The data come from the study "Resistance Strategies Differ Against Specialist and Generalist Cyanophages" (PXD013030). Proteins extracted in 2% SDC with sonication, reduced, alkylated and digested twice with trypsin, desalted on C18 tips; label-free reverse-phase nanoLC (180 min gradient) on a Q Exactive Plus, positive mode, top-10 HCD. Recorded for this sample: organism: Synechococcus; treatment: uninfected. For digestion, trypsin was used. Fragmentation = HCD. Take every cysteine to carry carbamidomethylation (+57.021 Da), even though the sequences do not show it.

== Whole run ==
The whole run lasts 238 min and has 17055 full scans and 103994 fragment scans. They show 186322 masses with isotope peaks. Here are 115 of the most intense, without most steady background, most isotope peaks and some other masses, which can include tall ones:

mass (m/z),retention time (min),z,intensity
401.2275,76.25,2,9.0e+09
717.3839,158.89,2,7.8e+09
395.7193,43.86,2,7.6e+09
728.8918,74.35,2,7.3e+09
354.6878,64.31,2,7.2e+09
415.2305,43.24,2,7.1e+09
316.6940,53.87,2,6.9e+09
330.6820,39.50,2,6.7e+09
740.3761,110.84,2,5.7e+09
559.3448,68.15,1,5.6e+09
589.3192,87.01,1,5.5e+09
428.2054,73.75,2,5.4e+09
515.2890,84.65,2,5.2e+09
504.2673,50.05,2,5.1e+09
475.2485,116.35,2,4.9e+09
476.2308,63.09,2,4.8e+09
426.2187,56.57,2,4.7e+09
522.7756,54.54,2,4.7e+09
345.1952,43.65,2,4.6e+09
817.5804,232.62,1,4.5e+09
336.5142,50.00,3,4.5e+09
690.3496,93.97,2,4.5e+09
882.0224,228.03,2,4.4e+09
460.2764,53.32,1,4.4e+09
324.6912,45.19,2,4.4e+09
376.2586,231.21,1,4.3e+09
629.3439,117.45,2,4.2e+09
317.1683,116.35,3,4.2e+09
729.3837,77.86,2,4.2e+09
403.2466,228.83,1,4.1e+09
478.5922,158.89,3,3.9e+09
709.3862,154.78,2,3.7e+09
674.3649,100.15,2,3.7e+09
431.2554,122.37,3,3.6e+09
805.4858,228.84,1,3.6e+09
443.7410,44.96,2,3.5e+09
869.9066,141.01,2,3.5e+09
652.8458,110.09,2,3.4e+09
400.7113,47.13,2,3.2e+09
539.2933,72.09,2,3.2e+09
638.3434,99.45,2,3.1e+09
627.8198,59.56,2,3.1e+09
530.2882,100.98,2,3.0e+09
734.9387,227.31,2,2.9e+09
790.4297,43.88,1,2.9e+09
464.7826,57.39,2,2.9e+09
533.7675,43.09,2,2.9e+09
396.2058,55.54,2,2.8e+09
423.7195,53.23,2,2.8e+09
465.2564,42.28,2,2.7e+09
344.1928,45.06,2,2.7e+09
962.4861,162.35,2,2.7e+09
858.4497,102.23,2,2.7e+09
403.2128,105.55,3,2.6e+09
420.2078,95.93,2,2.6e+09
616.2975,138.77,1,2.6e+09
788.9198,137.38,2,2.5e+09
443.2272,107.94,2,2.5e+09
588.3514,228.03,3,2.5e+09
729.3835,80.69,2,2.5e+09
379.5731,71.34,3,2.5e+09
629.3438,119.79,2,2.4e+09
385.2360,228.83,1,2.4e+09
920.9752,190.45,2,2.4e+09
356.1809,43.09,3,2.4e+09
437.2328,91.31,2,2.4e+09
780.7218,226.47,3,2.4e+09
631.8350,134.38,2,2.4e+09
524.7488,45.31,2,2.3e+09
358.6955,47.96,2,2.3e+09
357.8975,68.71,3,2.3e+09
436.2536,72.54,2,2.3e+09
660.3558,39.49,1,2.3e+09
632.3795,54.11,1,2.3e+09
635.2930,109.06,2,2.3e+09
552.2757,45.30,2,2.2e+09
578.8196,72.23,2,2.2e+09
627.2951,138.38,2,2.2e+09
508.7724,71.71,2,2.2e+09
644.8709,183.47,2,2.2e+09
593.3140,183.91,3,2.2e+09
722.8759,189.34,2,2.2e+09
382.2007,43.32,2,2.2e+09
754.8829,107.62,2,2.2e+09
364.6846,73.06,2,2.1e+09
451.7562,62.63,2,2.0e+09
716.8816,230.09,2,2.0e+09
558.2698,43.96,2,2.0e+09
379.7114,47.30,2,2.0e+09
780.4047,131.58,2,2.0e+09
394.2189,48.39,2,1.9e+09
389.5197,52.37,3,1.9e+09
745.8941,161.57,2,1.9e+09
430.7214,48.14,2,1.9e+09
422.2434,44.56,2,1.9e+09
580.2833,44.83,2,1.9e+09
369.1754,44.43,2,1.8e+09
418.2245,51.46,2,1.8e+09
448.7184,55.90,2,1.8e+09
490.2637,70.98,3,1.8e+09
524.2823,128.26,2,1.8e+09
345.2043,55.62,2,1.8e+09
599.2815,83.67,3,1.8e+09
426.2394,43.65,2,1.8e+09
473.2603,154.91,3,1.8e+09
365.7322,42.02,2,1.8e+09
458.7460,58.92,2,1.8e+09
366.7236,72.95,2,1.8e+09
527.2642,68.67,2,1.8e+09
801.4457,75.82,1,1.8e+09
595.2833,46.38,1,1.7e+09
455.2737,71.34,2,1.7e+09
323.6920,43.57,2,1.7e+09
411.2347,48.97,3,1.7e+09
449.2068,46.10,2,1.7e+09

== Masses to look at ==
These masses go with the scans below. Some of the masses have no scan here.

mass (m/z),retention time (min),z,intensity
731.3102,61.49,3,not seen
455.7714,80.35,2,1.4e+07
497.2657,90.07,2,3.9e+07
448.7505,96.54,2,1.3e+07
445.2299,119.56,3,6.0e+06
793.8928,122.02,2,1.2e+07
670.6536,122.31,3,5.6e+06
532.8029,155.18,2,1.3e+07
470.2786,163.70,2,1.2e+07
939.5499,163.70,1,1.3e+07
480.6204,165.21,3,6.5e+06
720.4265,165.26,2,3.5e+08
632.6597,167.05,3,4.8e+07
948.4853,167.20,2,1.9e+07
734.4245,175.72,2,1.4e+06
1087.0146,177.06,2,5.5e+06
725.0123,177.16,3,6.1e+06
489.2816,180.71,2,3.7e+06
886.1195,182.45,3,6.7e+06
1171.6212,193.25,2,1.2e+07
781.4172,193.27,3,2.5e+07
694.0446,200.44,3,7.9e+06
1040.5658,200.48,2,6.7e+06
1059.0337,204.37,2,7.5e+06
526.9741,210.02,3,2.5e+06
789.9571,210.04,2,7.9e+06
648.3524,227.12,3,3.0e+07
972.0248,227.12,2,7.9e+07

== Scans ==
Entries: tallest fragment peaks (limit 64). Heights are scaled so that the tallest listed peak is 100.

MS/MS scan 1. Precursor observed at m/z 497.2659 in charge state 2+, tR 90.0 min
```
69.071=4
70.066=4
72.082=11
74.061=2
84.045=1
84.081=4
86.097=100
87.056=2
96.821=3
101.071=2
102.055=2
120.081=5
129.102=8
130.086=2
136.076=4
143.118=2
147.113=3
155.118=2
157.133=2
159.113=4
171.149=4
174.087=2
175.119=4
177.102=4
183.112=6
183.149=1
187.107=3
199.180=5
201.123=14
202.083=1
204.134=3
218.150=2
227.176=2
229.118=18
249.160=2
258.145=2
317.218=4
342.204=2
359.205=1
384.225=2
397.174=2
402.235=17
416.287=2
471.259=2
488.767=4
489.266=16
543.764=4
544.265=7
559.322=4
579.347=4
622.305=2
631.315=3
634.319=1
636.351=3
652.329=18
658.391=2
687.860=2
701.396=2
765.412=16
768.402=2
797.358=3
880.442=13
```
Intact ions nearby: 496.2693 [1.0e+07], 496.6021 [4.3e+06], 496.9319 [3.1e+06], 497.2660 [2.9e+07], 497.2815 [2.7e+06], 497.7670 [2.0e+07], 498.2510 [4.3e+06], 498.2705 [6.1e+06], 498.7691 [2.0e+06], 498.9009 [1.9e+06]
Explained peaks: no ion series assigned
Matches: no peptide assigned

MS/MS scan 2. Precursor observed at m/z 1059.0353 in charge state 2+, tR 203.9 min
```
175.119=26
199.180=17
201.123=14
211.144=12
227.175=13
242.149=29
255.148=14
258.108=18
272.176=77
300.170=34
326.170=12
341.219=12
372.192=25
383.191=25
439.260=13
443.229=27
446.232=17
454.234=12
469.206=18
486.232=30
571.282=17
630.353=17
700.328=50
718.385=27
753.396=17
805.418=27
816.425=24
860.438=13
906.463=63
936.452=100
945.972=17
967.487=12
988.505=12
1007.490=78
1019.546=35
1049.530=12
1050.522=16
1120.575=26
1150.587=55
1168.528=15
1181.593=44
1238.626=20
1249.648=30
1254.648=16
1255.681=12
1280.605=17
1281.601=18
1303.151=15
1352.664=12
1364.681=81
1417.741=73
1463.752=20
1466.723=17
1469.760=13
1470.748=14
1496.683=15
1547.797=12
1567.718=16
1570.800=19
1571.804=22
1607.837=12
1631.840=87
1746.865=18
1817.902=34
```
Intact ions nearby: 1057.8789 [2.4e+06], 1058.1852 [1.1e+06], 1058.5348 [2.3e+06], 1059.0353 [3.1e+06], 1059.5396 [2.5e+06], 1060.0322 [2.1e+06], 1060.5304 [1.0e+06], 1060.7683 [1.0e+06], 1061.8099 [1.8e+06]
Explained peaks: 175.119 (y1), 272.176 (a2), 300.170 (b2), 383.191 (internal DPAV), 486.232 (b4), 718.385 (y8), 753.396 (b7), 805.418 (y9), 816.425 (y17^2), 906.463 (y10), 967.487 (b9), 1019.546 (y11), 1050.522 (prec-NH3^2), 1150.587 (y12), 1249.648 (y13), 1364.681 (y14), 1463.752 (y15), 1631.840 (y17), 1746.865 (y18), 1817.902 (y19)
Matches:
1. WIADPAVDVMITSGGTGLTGR [very strong, 99%]

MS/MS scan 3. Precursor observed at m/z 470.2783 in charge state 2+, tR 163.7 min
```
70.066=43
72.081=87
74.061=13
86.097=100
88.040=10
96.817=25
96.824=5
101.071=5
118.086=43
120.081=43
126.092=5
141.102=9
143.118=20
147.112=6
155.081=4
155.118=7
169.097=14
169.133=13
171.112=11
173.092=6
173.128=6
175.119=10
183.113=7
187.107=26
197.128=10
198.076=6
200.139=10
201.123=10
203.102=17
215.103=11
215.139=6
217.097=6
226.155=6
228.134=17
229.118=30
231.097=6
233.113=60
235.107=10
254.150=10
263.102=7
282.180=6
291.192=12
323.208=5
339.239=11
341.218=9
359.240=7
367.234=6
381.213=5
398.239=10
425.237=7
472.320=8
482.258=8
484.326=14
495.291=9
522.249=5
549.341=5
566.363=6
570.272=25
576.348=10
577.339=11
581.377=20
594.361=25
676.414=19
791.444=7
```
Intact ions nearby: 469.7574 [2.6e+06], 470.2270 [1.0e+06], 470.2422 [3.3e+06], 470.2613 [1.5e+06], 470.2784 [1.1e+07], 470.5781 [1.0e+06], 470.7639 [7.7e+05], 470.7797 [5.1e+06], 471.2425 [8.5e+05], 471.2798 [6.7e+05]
Explained peaks: 70.066 (imm(P)), 72.081 (imm(V)), 86.097 (imm(L/I)), 88.040 (imm(D)), 101.071 (a1), 118.086 (y1), 143.118 (internal IG-CO), 155.081 (internal GP), 169.133 (internal PV-CO), 171.112 (internal IG), 197.128 (internal PV), 200.139 (a2), 201.123 (internal LD-CO), 215.103 (y2-H2O), 228.134 (b2), 229.118 (internal LD), 233.113 (y2), 254.150 (internal GPV), 323.208 (b3-H2O), 341.218 (b3), 367.234 (internal VIGP), 381.213 (b4-NH3), 398.239 (b4), 425.237 (internal PVLD), 495.291 (b5), 566.363 (a6), 576.348 (b6-H2O), 577.339 (b6-NH3), 594.361 (b6)
Matches:
1. QVIGPVLDV [very strong, 99%]

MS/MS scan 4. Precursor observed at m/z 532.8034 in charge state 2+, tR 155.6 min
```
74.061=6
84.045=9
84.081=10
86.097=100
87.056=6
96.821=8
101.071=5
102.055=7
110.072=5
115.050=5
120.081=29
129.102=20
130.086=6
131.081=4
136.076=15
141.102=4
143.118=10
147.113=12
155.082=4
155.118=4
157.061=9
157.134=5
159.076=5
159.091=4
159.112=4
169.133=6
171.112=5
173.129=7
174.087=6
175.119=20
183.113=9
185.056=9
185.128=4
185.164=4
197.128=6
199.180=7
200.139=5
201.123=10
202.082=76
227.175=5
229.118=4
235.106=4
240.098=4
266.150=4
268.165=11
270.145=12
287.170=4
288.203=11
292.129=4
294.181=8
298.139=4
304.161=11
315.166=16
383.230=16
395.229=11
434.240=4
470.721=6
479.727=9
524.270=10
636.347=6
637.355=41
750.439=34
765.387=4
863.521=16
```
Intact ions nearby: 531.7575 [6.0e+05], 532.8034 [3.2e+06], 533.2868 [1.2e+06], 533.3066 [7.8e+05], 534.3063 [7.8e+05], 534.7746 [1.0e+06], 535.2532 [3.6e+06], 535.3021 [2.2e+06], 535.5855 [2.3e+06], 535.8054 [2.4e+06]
Explained peaks: 74.061 (imm(T)), 84.045 (imm(E-H2O)), 84.081 (imm(K-NH3)), 86.097 (imm(L/I)), 87.056 (imm(N)), 102.055 (imm(E)), 120.081 (imm(F)), 129.102 (y1-H2O), 130.086 (y1-NH3), 147.113 (y1), 174.087 (a2), 185.056 (b2-NH3), 199.180 (internal II-CO), 202.082 (b2), 227.175 (internal II), 287.170 (a3), 294.181 (y2), 298.139 (b3-NH3), 315.166 (b3), 395.229 (y3), 524.270 (y4), 637.355 (y5), 750.439 (y6), 863.521 (y7)
Matches:
1. SNIILETFK [very strong, 99%]

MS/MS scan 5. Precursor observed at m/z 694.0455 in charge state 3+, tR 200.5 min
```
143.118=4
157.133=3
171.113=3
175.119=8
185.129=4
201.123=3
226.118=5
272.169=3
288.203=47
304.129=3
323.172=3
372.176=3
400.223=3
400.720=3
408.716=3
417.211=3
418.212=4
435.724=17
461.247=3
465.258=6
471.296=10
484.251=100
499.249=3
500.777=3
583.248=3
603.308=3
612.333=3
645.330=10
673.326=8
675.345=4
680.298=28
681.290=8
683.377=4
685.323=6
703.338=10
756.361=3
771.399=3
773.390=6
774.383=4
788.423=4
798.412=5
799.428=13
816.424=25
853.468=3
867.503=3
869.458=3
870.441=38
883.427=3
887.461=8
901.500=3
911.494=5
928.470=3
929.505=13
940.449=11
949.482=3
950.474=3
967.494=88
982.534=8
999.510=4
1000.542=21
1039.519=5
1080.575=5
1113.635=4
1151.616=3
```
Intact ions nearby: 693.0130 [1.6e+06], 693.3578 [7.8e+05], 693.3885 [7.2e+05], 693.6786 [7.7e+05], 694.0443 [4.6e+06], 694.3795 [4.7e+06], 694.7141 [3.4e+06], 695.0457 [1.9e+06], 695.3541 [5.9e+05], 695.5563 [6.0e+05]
Explained peaks: 143.118 (internal GI-CO), 157.133 (internal LA-CO), 171.113 (internal GI), 175.119 (y1), 185.129 (internal LA), 226.118 (internal PQ), 288.203 (y2), 323.172 (y6^2), 435.724 (y8^2), 484.251 (y9^2), 583.248 (internal PQGQGD), 645.330 (y6), 675.345 (a8), 685.323 (b8-H2O), 703.338 (b8), 756.361 (y7-NH3), 773.390 (y7), 798.412 (b9-H2O), 816.424 (b9), 853.468 (y17^2), 870.441 (y8), 911.494 (b10-H2O), 929.505 (b10), 949.482 (y9-H2O), 950.474 (y9-NH3), 967.494 (y9), 982.534 (b11-H2O), 1000.542 (b11), 1080.575 (y10), 1113.635 (b12), 1151.616 (y11)
Matches:
1. FGIGGDGVILALPPQGQGDLR [very strong, 99%]

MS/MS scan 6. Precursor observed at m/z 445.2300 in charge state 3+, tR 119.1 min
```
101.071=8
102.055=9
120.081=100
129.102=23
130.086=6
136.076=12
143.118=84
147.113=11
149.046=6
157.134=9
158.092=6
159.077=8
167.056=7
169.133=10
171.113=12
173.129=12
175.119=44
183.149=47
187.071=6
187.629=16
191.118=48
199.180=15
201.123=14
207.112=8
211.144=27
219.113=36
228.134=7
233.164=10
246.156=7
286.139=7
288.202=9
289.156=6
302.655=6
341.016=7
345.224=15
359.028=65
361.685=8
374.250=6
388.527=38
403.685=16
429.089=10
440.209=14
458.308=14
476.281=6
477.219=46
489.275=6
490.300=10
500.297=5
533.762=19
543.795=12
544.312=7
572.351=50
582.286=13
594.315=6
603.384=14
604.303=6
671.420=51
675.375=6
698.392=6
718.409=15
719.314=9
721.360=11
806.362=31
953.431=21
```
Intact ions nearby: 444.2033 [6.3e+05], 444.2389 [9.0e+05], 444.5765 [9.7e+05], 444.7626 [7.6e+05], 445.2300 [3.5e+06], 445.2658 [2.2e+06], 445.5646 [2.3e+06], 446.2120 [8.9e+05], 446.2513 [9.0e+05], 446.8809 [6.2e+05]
Explained peaks: 120.081 (imm(F)), 143.118 (a2), 158.092 (y1-NH3), 171.113 (b2), 175.119 (y1), 187.629 (y3^2), 302.655 (y5^2), 374.250 (y3), 388.527 (y10^3), 403.685 (y7^2), 477.219 (y8^2), 489.275 (y4), 533.762 (y9^2), 582.286 (y10^2), 604.303 (y5), 806.362 (y7), 953.431 (y8)
Matches:
1. GLPLFSDDDAKR [very strong, 99%]

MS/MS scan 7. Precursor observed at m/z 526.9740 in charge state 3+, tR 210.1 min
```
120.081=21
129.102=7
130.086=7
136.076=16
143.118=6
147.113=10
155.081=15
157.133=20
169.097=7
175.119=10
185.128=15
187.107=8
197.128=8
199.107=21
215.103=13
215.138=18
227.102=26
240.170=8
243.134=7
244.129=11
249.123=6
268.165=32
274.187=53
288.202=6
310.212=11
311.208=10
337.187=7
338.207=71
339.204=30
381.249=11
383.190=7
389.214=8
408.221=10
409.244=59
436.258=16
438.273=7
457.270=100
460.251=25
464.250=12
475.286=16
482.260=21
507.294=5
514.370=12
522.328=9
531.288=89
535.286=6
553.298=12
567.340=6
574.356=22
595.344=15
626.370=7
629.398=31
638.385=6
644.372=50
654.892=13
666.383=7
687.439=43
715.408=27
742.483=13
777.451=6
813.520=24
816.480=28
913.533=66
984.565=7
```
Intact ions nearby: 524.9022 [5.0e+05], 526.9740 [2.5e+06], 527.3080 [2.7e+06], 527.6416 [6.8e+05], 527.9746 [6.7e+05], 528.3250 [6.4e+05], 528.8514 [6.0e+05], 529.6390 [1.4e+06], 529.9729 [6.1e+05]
Explained peaks: 129.102 (y1-H2O), 130.086 (y1-NH3), 147.113 (y1), 187.107 (a2), 215.103 (b2), 268.165 (internal LPG), 339.204 (internal PGLA), 381.249 (internal LPGL), 383.190 (internal DLPG), 457.270 (y8^2), 464.250 (b5-H2O), 475.286 (y4), 482.260 (b5), 553.298 (internal PELVN), 574.356 (y5), 595.344 (b6), 626.370 (y12^2), 638.385 (a7), 666.383 (b7), 687.439 (y6), 816.480 (y7), 913.533 (y8), 984.565 (y9)
Matches:
1. VDLPGLAPELVNTLK [very strong, 99%]

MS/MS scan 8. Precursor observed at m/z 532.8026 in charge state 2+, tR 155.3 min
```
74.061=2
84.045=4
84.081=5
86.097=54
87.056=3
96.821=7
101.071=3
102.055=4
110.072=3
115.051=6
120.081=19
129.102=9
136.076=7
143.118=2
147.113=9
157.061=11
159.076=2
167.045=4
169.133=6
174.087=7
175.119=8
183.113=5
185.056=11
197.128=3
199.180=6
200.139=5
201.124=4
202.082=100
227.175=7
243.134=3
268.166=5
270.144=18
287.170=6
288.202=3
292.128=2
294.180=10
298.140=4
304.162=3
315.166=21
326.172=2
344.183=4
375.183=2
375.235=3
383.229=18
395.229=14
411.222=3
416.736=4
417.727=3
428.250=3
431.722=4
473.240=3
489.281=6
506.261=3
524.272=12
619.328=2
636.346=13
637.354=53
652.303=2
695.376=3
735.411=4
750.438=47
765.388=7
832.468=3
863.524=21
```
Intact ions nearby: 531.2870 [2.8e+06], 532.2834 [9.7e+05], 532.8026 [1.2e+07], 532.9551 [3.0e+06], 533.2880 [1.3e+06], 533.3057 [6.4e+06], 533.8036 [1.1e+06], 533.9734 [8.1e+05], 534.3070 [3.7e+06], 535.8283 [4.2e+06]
The same precursor as scan 4 and at about the same time. Shared peaks include that scan's b3, y1, y2, y3, y4, y5, y6 and y7.
Explained peaks: 74.061 (imm(T)), 84.045 (imm(E-H2O)), 84.081 (imm(K-NH3)), 86.097 (imm(L/I)), 87.056 (imm(N)), 102.055 (imm(E)), 120.081 (imm(F)), 129.102 (y1-H2O), 147.113 (y1), 174.087 (a2), 185.056 (b2-NH3), 199.180 (internal II-CO), 202.082 (b2), 227.175 (internal II), 243.134 (internal LE), 287.170 (a3), 294.180 (y2), 298.140 (b3-NH3), 315.166 (b3), 326.172 (internal LET-H2O), 344.183 (internal LET), 395.229 (y3), 411.222 (b4-NH3), 428.250 (b4), 489.281 (y8^2), 506.261 (y4-H2O), 524.272 (y4), 637.354 (y5), 750.438 (y6), 863.524 (y7)
Matches:
1. SNIILETFK [very strong, 99%]

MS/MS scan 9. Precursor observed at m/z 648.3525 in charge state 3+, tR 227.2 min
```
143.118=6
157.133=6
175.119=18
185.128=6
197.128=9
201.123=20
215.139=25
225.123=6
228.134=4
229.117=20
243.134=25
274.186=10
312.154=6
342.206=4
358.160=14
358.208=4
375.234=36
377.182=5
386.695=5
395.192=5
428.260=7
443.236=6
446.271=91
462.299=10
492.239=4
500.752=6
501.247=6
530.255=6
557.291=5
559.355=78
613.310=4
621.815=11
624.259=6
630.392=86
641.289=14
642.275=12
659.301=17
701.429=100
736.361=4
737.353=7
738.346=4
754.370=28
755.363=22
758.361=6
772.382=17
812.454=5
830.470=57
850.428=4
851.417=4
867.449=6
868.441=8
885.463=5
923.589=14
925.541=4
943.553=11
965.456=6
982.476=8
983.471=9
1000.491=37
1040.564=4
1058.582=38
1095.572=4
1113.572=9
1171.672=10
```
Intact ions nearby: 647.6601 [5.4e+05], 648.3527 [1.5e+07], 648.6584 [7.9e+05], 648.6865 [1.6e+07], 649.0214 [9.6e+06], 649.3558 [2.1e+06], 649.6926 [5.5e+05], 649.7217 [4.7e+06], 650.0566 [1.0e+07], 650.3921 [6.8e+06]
Explained peaks: 157.133 (internal AL-CO), 175.119 (y1), 185.128 (internal AL), 201.123 (internal LS), 215.139 (a2), 225.123 (b2-H2O), 228.134 (internal NL), 229.117 (internal LD), 243.134 (b2), 274.186 (y2), 312.154 (b3-H2O), 358.160 (internal DLE), 358.208 (y3-NH3), 375.234 (y3), 428.260 (y4-H2O), 446.271 (y4), 559.355 (y5), 630.392 (y6), 641.289 (b6-H2O), 642.275 (b6-NH3), 659.301 (b6), 701.429 (y7), 754.370 (b7-H2O), 755.363 (b7-NH3), 772.382 (b7), 812.454 (y8-H2O), 830.470 (y8), 867.449 (b8-H2O), 868.441 (b8-NH3), 885.463 (b8), 925.541 (y9-H2O), 943.553 (y9), 982.476 (b9-H2O), 983.471 (b9-NH3), 1000.491 (b9), 1040.564 (y10-H2O), 1058.582 (y10), 1095.572 (b10-H2O), 1113.572 (b10), 1171.672 (y11)
Matches:
1. ELSTNNLLDLEAALATVR [very strong, 99%]

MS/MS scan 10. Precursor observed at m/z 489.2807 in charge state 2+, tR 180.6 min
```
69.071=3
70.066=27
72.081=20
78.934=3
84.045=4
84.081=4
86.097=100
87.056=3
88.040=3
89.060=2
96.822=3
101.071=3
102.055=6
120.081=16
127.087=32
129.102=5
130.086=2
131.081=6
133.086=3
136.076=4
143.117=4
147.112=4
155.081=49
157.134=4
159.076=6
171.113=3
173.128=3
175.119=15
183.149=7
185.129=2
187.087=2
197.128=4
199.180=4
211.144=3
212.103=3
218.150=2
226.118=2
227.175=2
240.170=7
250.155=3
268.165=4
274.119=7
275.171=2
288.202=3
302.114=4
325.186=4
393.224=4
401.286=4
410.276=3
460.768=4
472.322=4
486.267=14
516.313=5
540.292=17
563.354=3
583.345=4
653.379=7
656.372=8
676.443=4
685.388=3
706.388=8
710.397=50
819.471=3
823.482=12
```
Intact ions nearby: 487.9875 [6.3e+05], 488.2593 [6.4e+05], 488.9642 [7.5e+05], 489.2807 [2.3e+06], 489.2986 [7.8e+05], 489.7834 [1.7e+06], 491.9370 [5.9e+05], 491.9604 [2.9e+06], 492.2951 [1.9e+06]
Explained peaks: 70.066 (imm(P)), 86.097 (imm(L/I)), 120.081 (imm(F)), 127.087 (a2), 143.117 (internal IG-CO), 155.081 (b2), 171.113 (internal IG), 175.119 (y1), 183.149 (internal PI-CO), 211.144 (internal PI), 240.170 (a3), 250.155 (b3-H2O), 268.165 (b3), 325.186 (b4), 393.224 (y3), 460.768 (y8^2), 540.292 (y4), 653.379 (y5), 710.397 (y6), 823.482 (y7)
Matches:
1. GPIGLFFAR [very strong, 99%]

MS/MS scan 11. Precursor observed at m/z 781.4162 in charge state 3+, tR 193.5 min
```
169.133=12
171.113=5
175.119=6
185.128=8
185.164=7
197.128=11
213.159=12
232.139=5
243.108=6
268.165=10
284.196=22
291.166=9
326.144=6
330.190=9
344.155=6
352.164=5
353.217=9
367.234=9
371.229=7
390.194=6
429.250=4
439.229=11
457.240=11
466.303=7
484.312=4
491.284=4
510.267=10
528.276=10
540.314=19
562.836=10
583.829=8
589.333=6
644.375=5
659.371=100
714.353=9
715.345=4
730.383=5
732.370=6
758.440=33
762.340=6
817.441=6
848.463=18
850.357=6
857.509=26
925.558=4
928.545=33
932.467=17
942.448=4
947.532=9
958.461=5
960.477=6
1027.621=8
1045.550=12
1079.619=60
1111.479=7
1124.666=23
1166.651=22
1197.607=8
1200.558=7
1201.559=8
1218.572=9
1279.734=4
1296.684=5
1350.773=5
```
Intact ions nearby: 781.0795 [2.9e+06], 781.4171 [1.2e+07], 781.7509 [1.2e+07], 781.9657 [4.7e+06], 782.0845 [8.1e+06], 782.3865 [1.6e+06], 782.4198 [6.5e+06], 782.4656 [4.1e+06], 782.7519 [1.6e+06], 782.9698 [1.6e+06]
Explained peaks: 169.133 (internal PV-CO), 171.113 (internal LG), 185.128 (internal LA), 197.128 (internal PV), 243.108 (b3), 268.165 (internal PVA), 291.166 (y3), 326.144 (b4-H2O), 330.190 (y7^2), 344.155 (b4), 367.234 (internal PVAV), 439.229 (b5-H2O), 457.240 (b5), 466.303 (internal PVAVV), 491.284 (y5), 510.267 (b6-H2O), 528.276 (b6), 562.836 (y12^2), 659.371 (y7), 714.353 (b8-H2O), 715.345 (b8-NH3), 732.370 (b8), 758.440 (y8), 857.509 (y9), 928.545 (y10), 960.477 (b10), 1027.621 (y11), 1124.666 (y12), 1200.558 (b13-H2O), 1201.559 (b13-H2O+i), 1218.572 (b13)
Matches:
1. GGQTLAGFDLGNSPVAVVPATVSGK [very strong, 99%]
Likely also present: VLALSPGPLALQLDR/2 at m/z 781.97, with 175.119 (y1), 213.159 (b2), 284.196 (b3), 484.312 (b5), 644.375 (y5), 1079.619 (y10), 1166.651 (y11), 1279.734 (y12), 1350.773 (y13)

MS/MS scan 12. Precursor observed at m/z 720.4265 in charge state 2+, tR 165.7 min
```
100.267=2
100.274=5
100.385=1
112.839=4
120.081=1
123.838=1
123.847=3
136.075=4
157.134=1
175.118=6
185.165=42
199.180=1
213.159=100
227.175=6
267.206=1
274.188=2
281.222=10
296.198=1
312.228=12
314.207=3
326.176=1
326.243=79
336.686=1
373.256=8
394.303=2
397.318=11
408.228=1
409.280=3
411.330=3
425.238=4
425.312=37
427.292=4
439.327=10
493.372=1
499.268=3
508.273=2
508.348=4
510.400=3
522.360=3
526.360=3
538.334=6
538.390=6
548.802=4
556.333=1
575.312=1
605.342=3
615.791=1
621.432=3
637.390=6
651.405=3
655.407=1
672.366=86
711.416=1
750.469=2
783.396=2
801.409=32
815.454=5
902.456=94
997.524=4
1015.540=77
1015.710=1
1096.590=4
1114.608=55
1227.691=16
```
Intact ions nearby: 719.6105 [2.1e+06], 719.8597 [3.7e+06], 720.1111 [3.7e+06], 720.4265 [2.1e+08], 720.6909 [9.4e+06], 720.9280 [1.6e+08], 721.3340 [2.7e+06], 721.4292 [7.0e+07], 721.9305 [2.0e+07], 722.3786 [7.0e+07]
Explained peaks: 175.118 (y1), 185.165 (a2), 199.180 (internal LI-CO), 213.159 (b2), 227.175 (internal LI), 274.188 (y2), 296.198 (internal VLT-H2O), 314.207 (internal VLT), 326.243 (b3), 336.686 (y6^2), 373.256 (y3), 397.318 (a4), 425.312 (b4), 427.292 (internal IVLT), 439.327 (internal LIVL), 499.268 (y9-H2O^2), 508.273 (y9^2), 510.400 (a5), 538.390 (b5), 548.802 (y10-H2O^2), 575.312 (y5), 605.342 (y11-H2O^2), 621.432 (b6-H2O), 672.366 (y6), 711.416 (prec-H2O^2), 750.469 (b7-H2O), 783.396 (y7-H2O), 801.409 (y7), 902.456 (y8), 997.524 (y9-H2O), 1015.540 (y9), 1096.590 (y10-H2O), 1114.608 (y10), 1227.691 (y11)
Matches:
1. VLIVLTEPSDVVR [very strong, 99%]

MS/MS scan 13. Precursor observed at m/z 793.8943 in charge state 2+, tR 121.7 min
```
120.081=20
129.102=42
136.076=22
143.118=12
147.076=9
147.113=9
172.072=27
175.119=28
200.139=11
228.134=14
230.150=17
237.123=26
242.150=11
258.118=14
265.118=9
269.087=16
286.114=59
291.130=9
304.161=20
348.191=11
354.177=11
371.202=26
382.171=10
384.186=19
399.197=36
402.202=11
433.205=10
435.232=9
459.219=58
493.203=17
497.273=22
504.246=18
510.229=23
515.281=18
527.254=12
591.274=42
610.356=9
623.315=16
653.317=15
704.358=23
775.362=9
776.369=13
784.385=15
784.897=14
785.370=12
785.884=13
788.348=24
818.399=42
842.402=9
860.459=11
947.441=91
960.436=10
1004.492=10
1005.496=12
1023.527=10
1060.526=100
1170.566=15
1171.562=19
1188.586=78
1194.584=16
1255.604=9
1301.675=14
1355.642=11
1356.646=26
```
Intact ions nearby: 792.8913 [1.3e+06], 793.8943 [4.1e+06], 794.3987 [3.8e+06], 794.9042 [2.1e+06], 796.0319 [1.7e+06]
Explained peaks: 172.072 (b2), 175.119 (y1), 200.139 (internal NL-CO), 228.134 (internal NL), 242.150 (internal LQ), 258.118 (a3), 269.087 (b3-NH3), 286.114 (b3), 304.161 (y2), 371.202 (a4), 382.171 (b4-NH3), 399.197 (b4), 433.205 (y3), 504.246 (y4), 510.229 (b5-NH3), 527.254 (b5), 591.274 (y5), 623.315 (b6-NH3), 704.358 (y6), 818.399 (y7), 947.441 (y8), 1060.526 (y9), 1170.566 (y10-H2O), 1171.562 (y10-NH3), 1188.586 (y10), 1301.675 (y11)
Matches:
1. GNNLQIENLSAEER [very strong, 99%]

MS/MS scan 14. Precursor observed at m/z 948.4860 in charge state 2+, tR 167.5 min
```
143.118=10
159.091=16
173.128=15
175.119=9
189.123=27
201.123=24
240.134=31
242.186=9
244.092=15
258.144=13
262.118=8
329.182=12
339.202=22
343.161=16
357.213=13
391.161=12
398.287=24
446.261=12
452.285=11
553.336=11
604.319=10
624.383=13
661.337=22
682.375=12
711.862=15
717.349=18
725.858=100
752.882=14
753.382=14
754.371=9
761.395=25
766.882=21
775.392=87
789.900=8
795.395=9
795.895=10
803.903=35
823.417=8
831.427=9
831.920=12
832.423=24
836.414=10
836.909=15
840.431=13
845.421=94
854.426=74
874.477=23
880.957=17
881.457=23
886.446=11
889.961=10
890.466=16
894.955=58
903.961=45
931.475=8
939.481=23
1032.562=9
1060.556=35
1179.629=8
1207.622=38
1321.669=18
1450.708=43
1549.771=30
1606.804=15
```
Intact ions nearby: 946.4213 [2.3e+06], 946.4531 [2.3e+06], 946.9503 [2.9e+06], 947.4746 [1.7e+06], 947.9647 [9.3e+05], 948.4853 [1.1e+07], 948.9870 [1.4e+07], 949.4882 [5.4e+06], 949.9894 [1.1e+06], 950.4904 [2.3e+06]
Explained peaks: 159.091 (imm(W)), 173.128 (internal TV-CO), 189.123 (y2), 201.123 (internal TV), 240.134 (internal VGT-H2O), 242.186 (b2), 244.092 (internal NE), 258.144 (internal VGT), 262.118 (internal FN), 329.182 (y4-H2O), 343.161 (internal NEV), 357.213 (internal VGTV), 391.161 (internal FNE), 398.287 (b3), 446.261 (y5), 604.319 (b9^2), 624.383 (b5), 661.337 (b10^2), 717.349 (b11-NH3^2), 725.858 (b11^2), 766.882 (b12-NH3^2), 775.392 (b12^2), 795.395 (b13-NH3^2), 795.895 (b13-NH3^2+i), 803.903 (b13^2), 836.414 (y8), 845.421 (b14-H2O^2), 854.426 (b14^2), 874.477 (b7), 894.955 (b15-H2O^2), 903.961 (b15^2), 939.481 (prec-H2O^2), 1032.562 (a8), 1060.556 (b8), 1179.629 (a9), 1207.622 (b9), 1321.669 (b10), 1450.708 (b11), 1549.771 (b12), 1606.804 (b13)
Matches:
1. IKRPESYWFNEVGTVA [very strong, 99%]

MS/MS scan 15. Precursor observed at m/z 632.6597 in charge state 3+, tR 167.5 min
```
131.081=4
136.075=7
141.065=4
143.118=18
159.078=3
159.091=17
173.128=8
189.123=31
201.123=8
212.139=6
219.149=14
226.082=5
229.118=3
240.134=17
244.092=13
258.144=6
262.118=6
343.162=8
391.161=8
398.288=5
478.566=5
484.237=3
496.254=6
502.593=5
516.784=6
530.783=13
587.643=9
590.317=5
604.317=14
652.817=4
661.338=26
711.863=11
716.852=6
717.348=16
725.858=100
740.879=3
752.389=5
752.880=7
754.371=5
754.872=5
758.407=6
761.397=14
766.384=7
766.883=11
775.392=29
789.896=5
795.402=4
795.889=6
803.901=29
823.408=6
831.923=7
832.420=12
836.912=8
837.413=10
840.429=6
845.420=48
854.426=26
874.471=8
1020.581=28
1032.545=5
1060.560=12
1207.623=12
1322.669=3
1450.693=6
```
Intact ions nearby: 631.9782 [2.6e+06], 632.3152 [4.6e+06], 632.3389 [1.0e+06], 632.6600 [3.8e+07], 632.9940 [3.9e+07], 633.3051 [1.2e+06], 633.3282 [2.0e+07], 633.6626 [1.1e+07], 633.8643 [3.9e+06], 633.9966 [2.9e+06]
The same neutral mass as scan 14, at another charge and at about the same time. The peaks in common include scan 14's b9^2, b10^2, b11, b11^2, b12^2, b13^2, b14^2 and y2.
Explained peaks: 131.081 (internal GT-CO), 136.075 (imm(Y)), 141.065 (internal GT-H2O), 159.078 (internal GT), 159.091 (imm(W)), 173.128 (internal TV-CO), 189.123 (y2), 201.123 (internal TV), 226.082 (internal NE-H2O), 229.118 (internal EV), 240.134 (internal VGT-H2O), 244.092 (internal NE), 258.144 (internal VGT), 262.118 (internal FN), 343.162 (internal NEV), 391.161 (internal FNE), 398.288 (b3), 530.783 (b8^2), 604.317 (b9^2), 652.817 (b10-NH3^2), 661.338 (b10^2), 716.852 (b11-H2O^2), 717.348 (b11-NH3^2), 725.858 (b11^2), 766.384 (b12-H2O^2), 766.883 (b12-NH3^2), 775.392 (b12^2), 803.901 (b13^2), 845.420 (b14-H2O^2), 854.426 (b14^2), 874.471 (b7), 1060.560 (b8), 1207.623 (b9), 1450.693 (b11)
Matches:
1. IKRPESYWFNEVGTVA [very strong, 99%]

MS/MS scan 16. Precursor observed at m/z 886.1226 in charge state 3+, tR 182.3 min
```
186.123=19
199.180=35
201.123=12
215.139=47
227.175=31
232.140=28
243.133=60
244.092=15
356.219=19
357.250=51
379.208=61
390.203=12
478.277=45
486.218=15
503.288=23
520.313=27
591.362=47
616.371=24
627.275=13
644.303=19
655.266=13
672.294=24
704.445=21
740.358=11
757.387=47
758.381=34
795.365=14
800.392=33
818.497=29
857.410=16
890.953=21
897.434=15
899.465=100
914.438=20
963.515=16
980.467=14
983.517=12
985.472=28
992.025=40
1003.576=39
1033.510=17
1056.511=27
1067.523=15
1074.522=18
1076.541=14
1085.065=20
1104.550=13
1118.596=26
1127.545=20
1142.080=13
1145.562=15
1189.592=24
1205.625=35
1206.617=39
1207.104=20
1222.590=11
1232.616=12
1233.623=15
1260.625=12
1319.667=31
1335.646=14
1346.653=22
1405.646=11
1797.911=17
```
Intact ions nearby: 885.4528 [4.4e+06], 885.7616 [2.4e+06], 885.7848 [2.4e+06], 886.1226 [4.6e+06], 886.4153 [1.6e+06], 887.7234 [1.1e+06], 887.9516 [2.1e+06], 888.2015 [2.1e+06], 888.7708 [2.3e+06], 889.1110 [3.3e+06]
Explained peaks: 186.123 (internal GK), 199.180 (internal LL-CO), 215.139 (a2), 227.175 (internal LL), 232.140 (y2), 243.133 (b2), 244.092 (internal EN), 379.208 (y3), 478.277 (y4), 486.218 (b4), 591.362 (y5), 644.303 (a5), 655.266 (b5-NH3), 672.294 (b5), 704.445 (y6), 818.497 (y7), 857.410 (b7), 890.953 (y17-NH3^2), 899.465 (y17^2), 963.515 (y18^2), 983.517 (y19-NH3^2), 992.025 (y19^2), 1003.576 (y9), 1033.510 (b9-H2O), 1076.541 (y20-NH3^2), 1085.065 (y20^2), 1118.596 (y10), 1142.080 (y21^2), 1205.625 (y11), 1206.617 (y22^2), 1222.590 (b11), 1319.667 (y12), 1797.911 (y17)
Matches:
1. LEENWGKPPGNLNSDGQNLLVFGR as its M+2 isotope [strong, 90%]

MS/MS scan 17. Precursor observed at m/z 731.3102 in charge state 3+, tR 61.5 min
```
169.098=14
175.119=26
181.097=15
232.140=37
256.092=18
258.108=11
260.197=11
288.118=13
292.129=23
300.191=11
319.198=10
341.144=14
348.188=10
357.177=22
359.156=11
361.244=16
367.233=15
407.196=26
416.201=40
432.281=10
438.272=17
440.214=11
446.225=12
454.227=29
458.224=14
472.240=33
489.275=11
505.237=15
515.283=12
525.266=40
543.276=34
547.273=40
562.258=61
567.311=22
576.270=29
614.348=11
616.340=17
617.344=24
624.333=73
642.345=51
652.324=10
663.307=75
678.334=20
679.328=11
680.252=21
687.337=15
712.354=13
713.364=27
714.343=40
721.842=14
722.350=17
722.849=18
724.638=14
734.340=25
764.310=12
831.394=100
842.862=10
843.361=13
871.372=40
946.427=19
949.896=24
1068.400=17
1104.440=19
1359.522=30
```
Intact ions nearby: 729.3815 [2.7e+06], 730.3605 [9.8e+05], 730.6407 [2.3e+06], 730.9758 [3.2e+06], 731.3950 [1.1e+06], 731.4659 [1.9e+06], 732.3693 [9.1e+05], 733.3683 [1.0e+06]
Explained peaks: no ion series assigned
Matches: no reliable match

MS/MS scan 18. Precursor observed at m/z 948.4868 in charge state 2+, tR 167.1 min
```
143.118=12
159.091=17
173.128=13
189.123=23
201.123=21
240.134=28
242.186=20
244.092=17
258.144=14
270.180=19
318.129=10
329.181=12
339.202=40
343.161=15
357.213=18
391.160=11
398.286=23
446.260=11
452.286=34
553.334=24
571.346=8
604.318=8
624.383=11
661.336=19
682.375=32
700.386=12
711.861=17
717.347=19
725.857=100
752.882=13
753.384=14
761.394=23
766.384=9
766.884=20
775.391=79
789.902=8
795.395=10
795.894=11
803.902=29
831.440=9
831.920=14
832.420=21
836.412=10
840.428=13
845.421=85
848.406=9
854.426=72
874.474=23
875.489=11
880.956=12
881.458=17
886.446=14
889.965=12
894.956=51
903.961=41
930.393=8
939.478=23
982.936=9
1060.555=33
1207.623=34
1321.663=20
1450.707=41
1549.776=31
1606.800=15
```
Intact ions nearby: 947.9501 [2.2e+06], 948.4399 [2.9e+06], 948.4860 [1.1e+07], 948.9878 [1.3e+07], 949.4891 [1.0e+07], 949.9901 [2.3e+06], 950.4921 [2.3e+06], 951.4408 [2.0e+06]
Same precursor as scan 14 and at about the same time. Recurring here: scan 14's b12^2, b13, b13^2, b14^2, b15^2, y2, y5 and y8.
Explained peaks: 159.091 (imm(W)), 173.128 (internal TV-CO), 189.123 (y2), 201.123 (internal TV), 240.134 (internal VGT-H2O), 242.186 (b2), 244.092 (internal NE), 258.144 (internal VGT), 329.181 (y4-H2O), 343.161 (internal NEV), 357.213 (internal VGTV), 391.160 (internal FNE), 398.286 (b3), 446.260 (y5), 604.318 (b9^2), 624.383 (b5), 661.336 (b10^2), 717.347 (b11-NH3^2), 725.857 (b11^2), 766.384 (b12-H2O^2), 766.884 (b12-NH3^2), 775.391 (b12^2), 795.395 (b13-NH3^2), 795.894 (b13-NH3^2+i), 803.902 (b13^2), 836.412 (y8), 845.421 (b14-H2O^2), 854.426 (b14^2), 874.474 (b7), 894.956 (b15-H2O^2), 903.961 (b15^2), 939.478 (prec-H2O^2), 1060.555 (b8), 1207.623 (b9), 1321.663 (b10), 1450.707 (b11), 1549.776 (b12), 1606.800 (b13)
Matches:
1. IKRPESYWFNEVGTVA [very strong, 99%]

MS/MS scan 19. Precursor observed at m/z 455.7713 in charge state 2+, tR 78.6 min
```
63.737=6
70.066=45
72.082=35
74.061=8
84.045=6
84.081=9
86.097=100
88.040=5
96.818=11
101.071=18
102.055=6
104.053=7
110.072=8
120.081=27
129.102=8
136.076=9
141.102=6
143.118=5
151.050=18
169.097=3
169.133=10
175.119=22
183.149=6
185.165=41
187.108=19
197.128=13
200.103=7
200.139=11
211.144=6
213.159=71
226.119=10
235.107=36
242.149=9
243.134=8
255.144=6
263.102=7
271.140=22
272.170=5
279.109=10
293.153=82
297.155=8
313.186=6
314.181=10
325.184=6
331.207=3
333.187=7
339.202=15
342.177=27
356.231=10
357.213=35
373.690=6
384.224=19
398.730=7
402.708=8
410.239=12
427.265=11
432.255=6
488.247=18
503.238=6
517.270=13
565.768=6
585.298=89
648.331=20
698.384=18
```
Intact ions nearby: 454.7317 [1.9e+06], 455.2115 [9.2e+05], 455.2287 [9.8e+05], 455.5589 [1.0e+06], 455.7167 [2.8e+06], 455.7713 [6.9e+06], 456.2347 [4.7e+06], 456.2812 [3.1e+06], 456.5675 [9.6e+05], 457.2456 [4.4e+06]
Explained peaks: 70.066 (imm(P)), 72.082 (imm(V)), 84.045 (imm(E-H2O)), 86.097 (imm(L/I)), 102.055 (imm(E)), 175.119 (y1), 183.149 (internal IP-CO), 185.165 (a2), 211.144 (internal IP), 213.159 (b2), 293.153 (y5^2), 488.247 (y4), 585.298 (y5), 698.384 (y6)
Matches:
1. VLIPPSER [strong, 90%]

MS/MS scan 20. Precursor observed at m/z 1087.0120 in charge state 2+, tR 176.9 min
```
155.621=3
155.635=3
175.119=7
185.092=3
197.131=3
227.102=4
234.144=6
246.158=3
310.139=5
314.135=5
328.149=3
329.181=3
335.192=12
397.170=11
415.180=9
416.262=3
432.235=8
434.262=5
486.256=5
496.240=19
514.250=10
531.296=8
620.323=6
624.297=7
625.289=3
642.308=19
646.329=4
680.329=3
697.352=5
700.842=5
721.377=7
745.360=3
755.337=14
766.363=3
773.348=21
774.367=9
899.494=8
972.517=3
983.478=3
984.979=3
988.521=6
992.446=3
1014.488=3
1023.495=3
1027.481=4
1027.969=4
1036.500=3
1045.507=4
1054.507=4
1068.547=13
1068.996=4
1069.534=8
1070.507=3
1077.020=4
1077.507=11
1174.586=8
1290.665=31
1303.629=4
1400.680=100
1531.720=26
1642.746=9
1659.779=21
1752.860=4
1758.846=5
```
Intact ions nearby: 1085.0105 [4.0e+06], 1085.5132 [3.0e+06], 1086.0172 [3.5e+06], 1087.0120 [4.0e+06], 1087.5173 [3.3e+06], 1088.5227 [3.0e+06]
Explained peaks: 175.119 (y1), 185.092 (b2), 227.102 (internal PE), 246.158 (y2), 310.139 (internal PET-H2O), 314.135 (b3), 328.149 (internal PET), 329.181 (internal TVQ), 397.170 (b4-H2O), 415.180 (b4), 432.235 (y3), 486.256 (a5), 496.240 (b5-H2O), 514.250 (b5), 624.297 (b6-H2O), 625.289 (b6-NH3), 642.308 (b6), 646.329 (y5), 700.842 (y12^2), 755.337 (b7-H2O), 766.363 (y13^2), 773.348 (b7), 988.521 (y8), 1174.586 (y10), 1303.629 (y11), 1400.680 (y12), 1531.720 (y13), 1659.779 (y14), 1758.846 (y15)
Matches:
1. SPETVQMPEGETIQDVWAR [very strong, 99%]

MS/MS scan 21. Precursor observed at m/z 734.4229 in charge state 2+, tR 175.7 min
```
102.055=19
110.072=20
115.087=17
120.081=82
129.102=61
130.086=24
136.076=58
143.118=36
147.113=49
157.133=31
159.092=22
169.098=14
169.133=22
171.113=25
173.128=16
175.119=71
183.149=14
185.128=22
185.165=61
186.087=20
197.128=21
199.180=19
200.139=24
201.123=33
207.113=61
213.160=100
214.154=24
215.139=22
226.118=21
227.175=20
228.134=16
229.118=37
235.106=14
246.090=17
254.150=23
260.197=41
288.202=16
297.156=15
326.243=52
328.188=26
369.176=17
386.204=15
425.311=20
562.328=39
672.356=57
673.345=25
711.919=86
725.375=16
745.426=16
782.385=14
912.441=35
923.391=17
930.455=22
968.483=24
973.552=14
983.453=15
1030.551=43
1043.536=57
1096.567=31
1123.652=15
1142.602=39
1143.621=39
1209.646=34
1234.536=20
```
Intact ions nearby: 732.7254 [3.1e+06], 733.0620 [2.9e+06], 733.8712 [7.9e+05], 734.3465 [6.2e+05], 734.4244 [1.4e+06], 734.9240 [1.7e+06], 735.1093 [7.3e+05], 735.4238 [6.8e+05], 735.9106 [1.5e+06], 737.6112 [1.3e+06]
Against scan 12, the neutral mass is about 27.99 Da heavier. Recurring here: scan 12's b2, b3, b4 and y1. Moved by the same mass: scan 12's y8 to 930.455, y9 to 1043.536, y10 to 1142.602.
Explained peaks: 102.055 (imm(E)), 175.119 (y1), 185.165 (a2), 213.160 (b2), 326.243 (b3), 425.311 (b4), 912.441 (y8-H2O), 930.455 (y8), 1043.536 (y9), 1142.602 (y10)
Matches:
1. VLIVLT(+27.99)EPSDVVR [strong, 85%]

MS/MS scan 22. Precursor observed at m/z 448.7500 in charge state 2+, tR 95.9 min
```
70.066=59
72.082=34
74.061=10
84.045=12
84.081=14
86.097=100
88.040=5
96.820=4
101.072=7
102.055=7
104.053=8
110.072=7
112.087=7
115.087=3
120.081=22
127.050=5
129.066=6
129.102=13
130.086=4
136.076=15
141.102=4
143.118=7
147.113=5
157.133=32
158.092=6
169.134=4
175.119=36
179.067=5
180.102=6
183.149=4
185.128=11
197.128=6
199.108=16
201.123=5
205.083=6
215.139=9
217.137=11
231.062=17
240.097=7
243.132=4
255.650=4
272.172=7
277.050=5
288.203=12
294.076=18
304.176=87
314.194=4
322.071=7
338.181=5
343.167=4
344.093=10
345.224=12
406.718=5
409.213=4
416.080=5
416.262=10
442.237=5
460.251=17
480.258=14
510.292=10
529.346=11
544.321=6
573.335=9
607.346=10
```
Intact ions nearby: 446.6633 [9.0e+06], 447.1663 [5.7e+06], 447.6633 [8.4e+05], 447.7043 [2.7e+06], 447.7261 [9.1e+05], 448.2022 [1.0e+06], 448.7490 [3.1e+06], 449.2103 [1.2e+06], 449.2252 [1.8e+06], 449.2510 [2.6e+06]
Explained peaks: 84.045 (a1), 86.097 (imm(L/I)), 101.072 (imm(Q)), 112.087 (imm(R-NH3)), 158.092 (y1-NH3), 175.119 (y1), 240.097 (b2), 288.203 (y2), 416.262 (y3), 544.321 (y4)
Matches:
1. (-17.03)-QQLQQLR [very strong, 98%]

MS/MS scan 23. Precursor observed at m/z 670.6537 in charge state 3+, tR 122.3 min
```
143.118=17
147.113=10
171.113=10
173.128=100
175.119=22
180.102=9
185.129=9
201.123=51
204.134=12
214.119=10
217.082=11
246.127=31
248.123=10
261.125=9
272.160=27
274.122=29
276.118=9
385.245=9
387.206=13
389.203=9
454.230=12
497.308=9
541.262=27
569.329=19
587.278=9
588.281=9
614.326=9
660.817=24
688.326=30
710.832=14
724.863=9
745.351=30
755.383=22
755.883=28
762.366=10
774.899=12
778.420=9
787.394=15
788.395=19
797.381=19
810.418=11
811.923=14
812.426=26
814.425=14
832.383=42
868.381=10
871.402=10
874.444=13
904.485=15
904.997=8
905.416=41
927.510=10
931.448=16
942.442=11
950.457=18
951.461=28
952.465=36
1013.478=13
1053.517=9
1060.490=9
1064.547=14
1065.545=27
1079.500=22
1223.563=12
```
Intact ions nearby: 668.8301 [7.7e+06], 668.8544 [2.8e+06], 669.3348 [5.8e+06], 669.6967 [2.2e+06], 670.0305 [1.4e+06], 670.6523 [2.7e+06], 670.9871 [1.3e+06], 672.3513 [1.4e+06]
Explained peaks: no ion series assigned
Matches: unassigned

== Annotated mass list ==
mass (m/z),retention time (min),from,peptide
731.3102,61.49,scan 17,not assigned
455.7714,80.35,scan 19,VLIPPSER
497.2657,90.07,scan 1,not assigned
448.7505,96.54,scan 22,(-17.03)-QQLQQLR
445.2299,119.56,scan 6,GLPLFSDDDAKR
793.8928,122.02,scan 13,GNNLQIENLSAEER
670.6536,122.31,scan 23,not assigned
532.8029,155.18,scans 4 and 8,SNIILETFK
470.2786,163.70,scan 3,QVIGPVLDV
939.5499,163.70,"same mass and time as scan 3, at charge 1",QVIGPVLDV
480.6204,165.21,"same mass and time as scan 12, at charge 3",VLIVLTEPSDVVR
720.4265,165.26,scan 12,VLIVLTEPSDVVR
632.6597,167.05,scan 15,IKRPESYWFNEVGTVA
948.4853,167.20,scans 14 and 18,IKRPESYWFNEVGTVA
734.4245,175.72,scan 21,VLIVLT(+27.99)EPSDVVR
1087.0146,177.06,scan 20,SPETVQMPEGETIQDVWAR
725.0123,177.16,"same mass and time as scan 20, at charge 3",SPETVQMPEGETIQDVWAR
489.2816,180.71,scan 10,GPIGLFFAR
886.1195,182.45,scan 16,LEENWGKPPGNLNSDGQNLLVFGR as its M+2 isotope
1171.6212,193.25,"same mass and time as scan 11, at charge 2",GGQTLAGFDLGNSPVAVVPATVSGK
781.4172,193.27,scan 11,GGQTLAGFDLGNSPVAVVPATVSGK
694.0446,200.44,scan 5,FGIGGDGVILALPPQGQGDLR
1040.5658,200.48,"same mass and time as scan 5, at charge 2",FGIGGDGVILALPPQGQGDLR
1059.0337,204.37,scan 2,WIADPAVDVMITSGGTGLTGR
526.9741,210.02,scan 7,VDLPGLAPELVNTLK
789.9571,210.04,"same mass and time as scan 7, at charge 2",VDLPGLAPELVNTLK
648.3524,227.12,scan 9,ELSTNNLLDLEAALATVR
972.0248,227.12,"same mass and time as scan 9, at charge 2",ELSTNNLLDLEAALATVR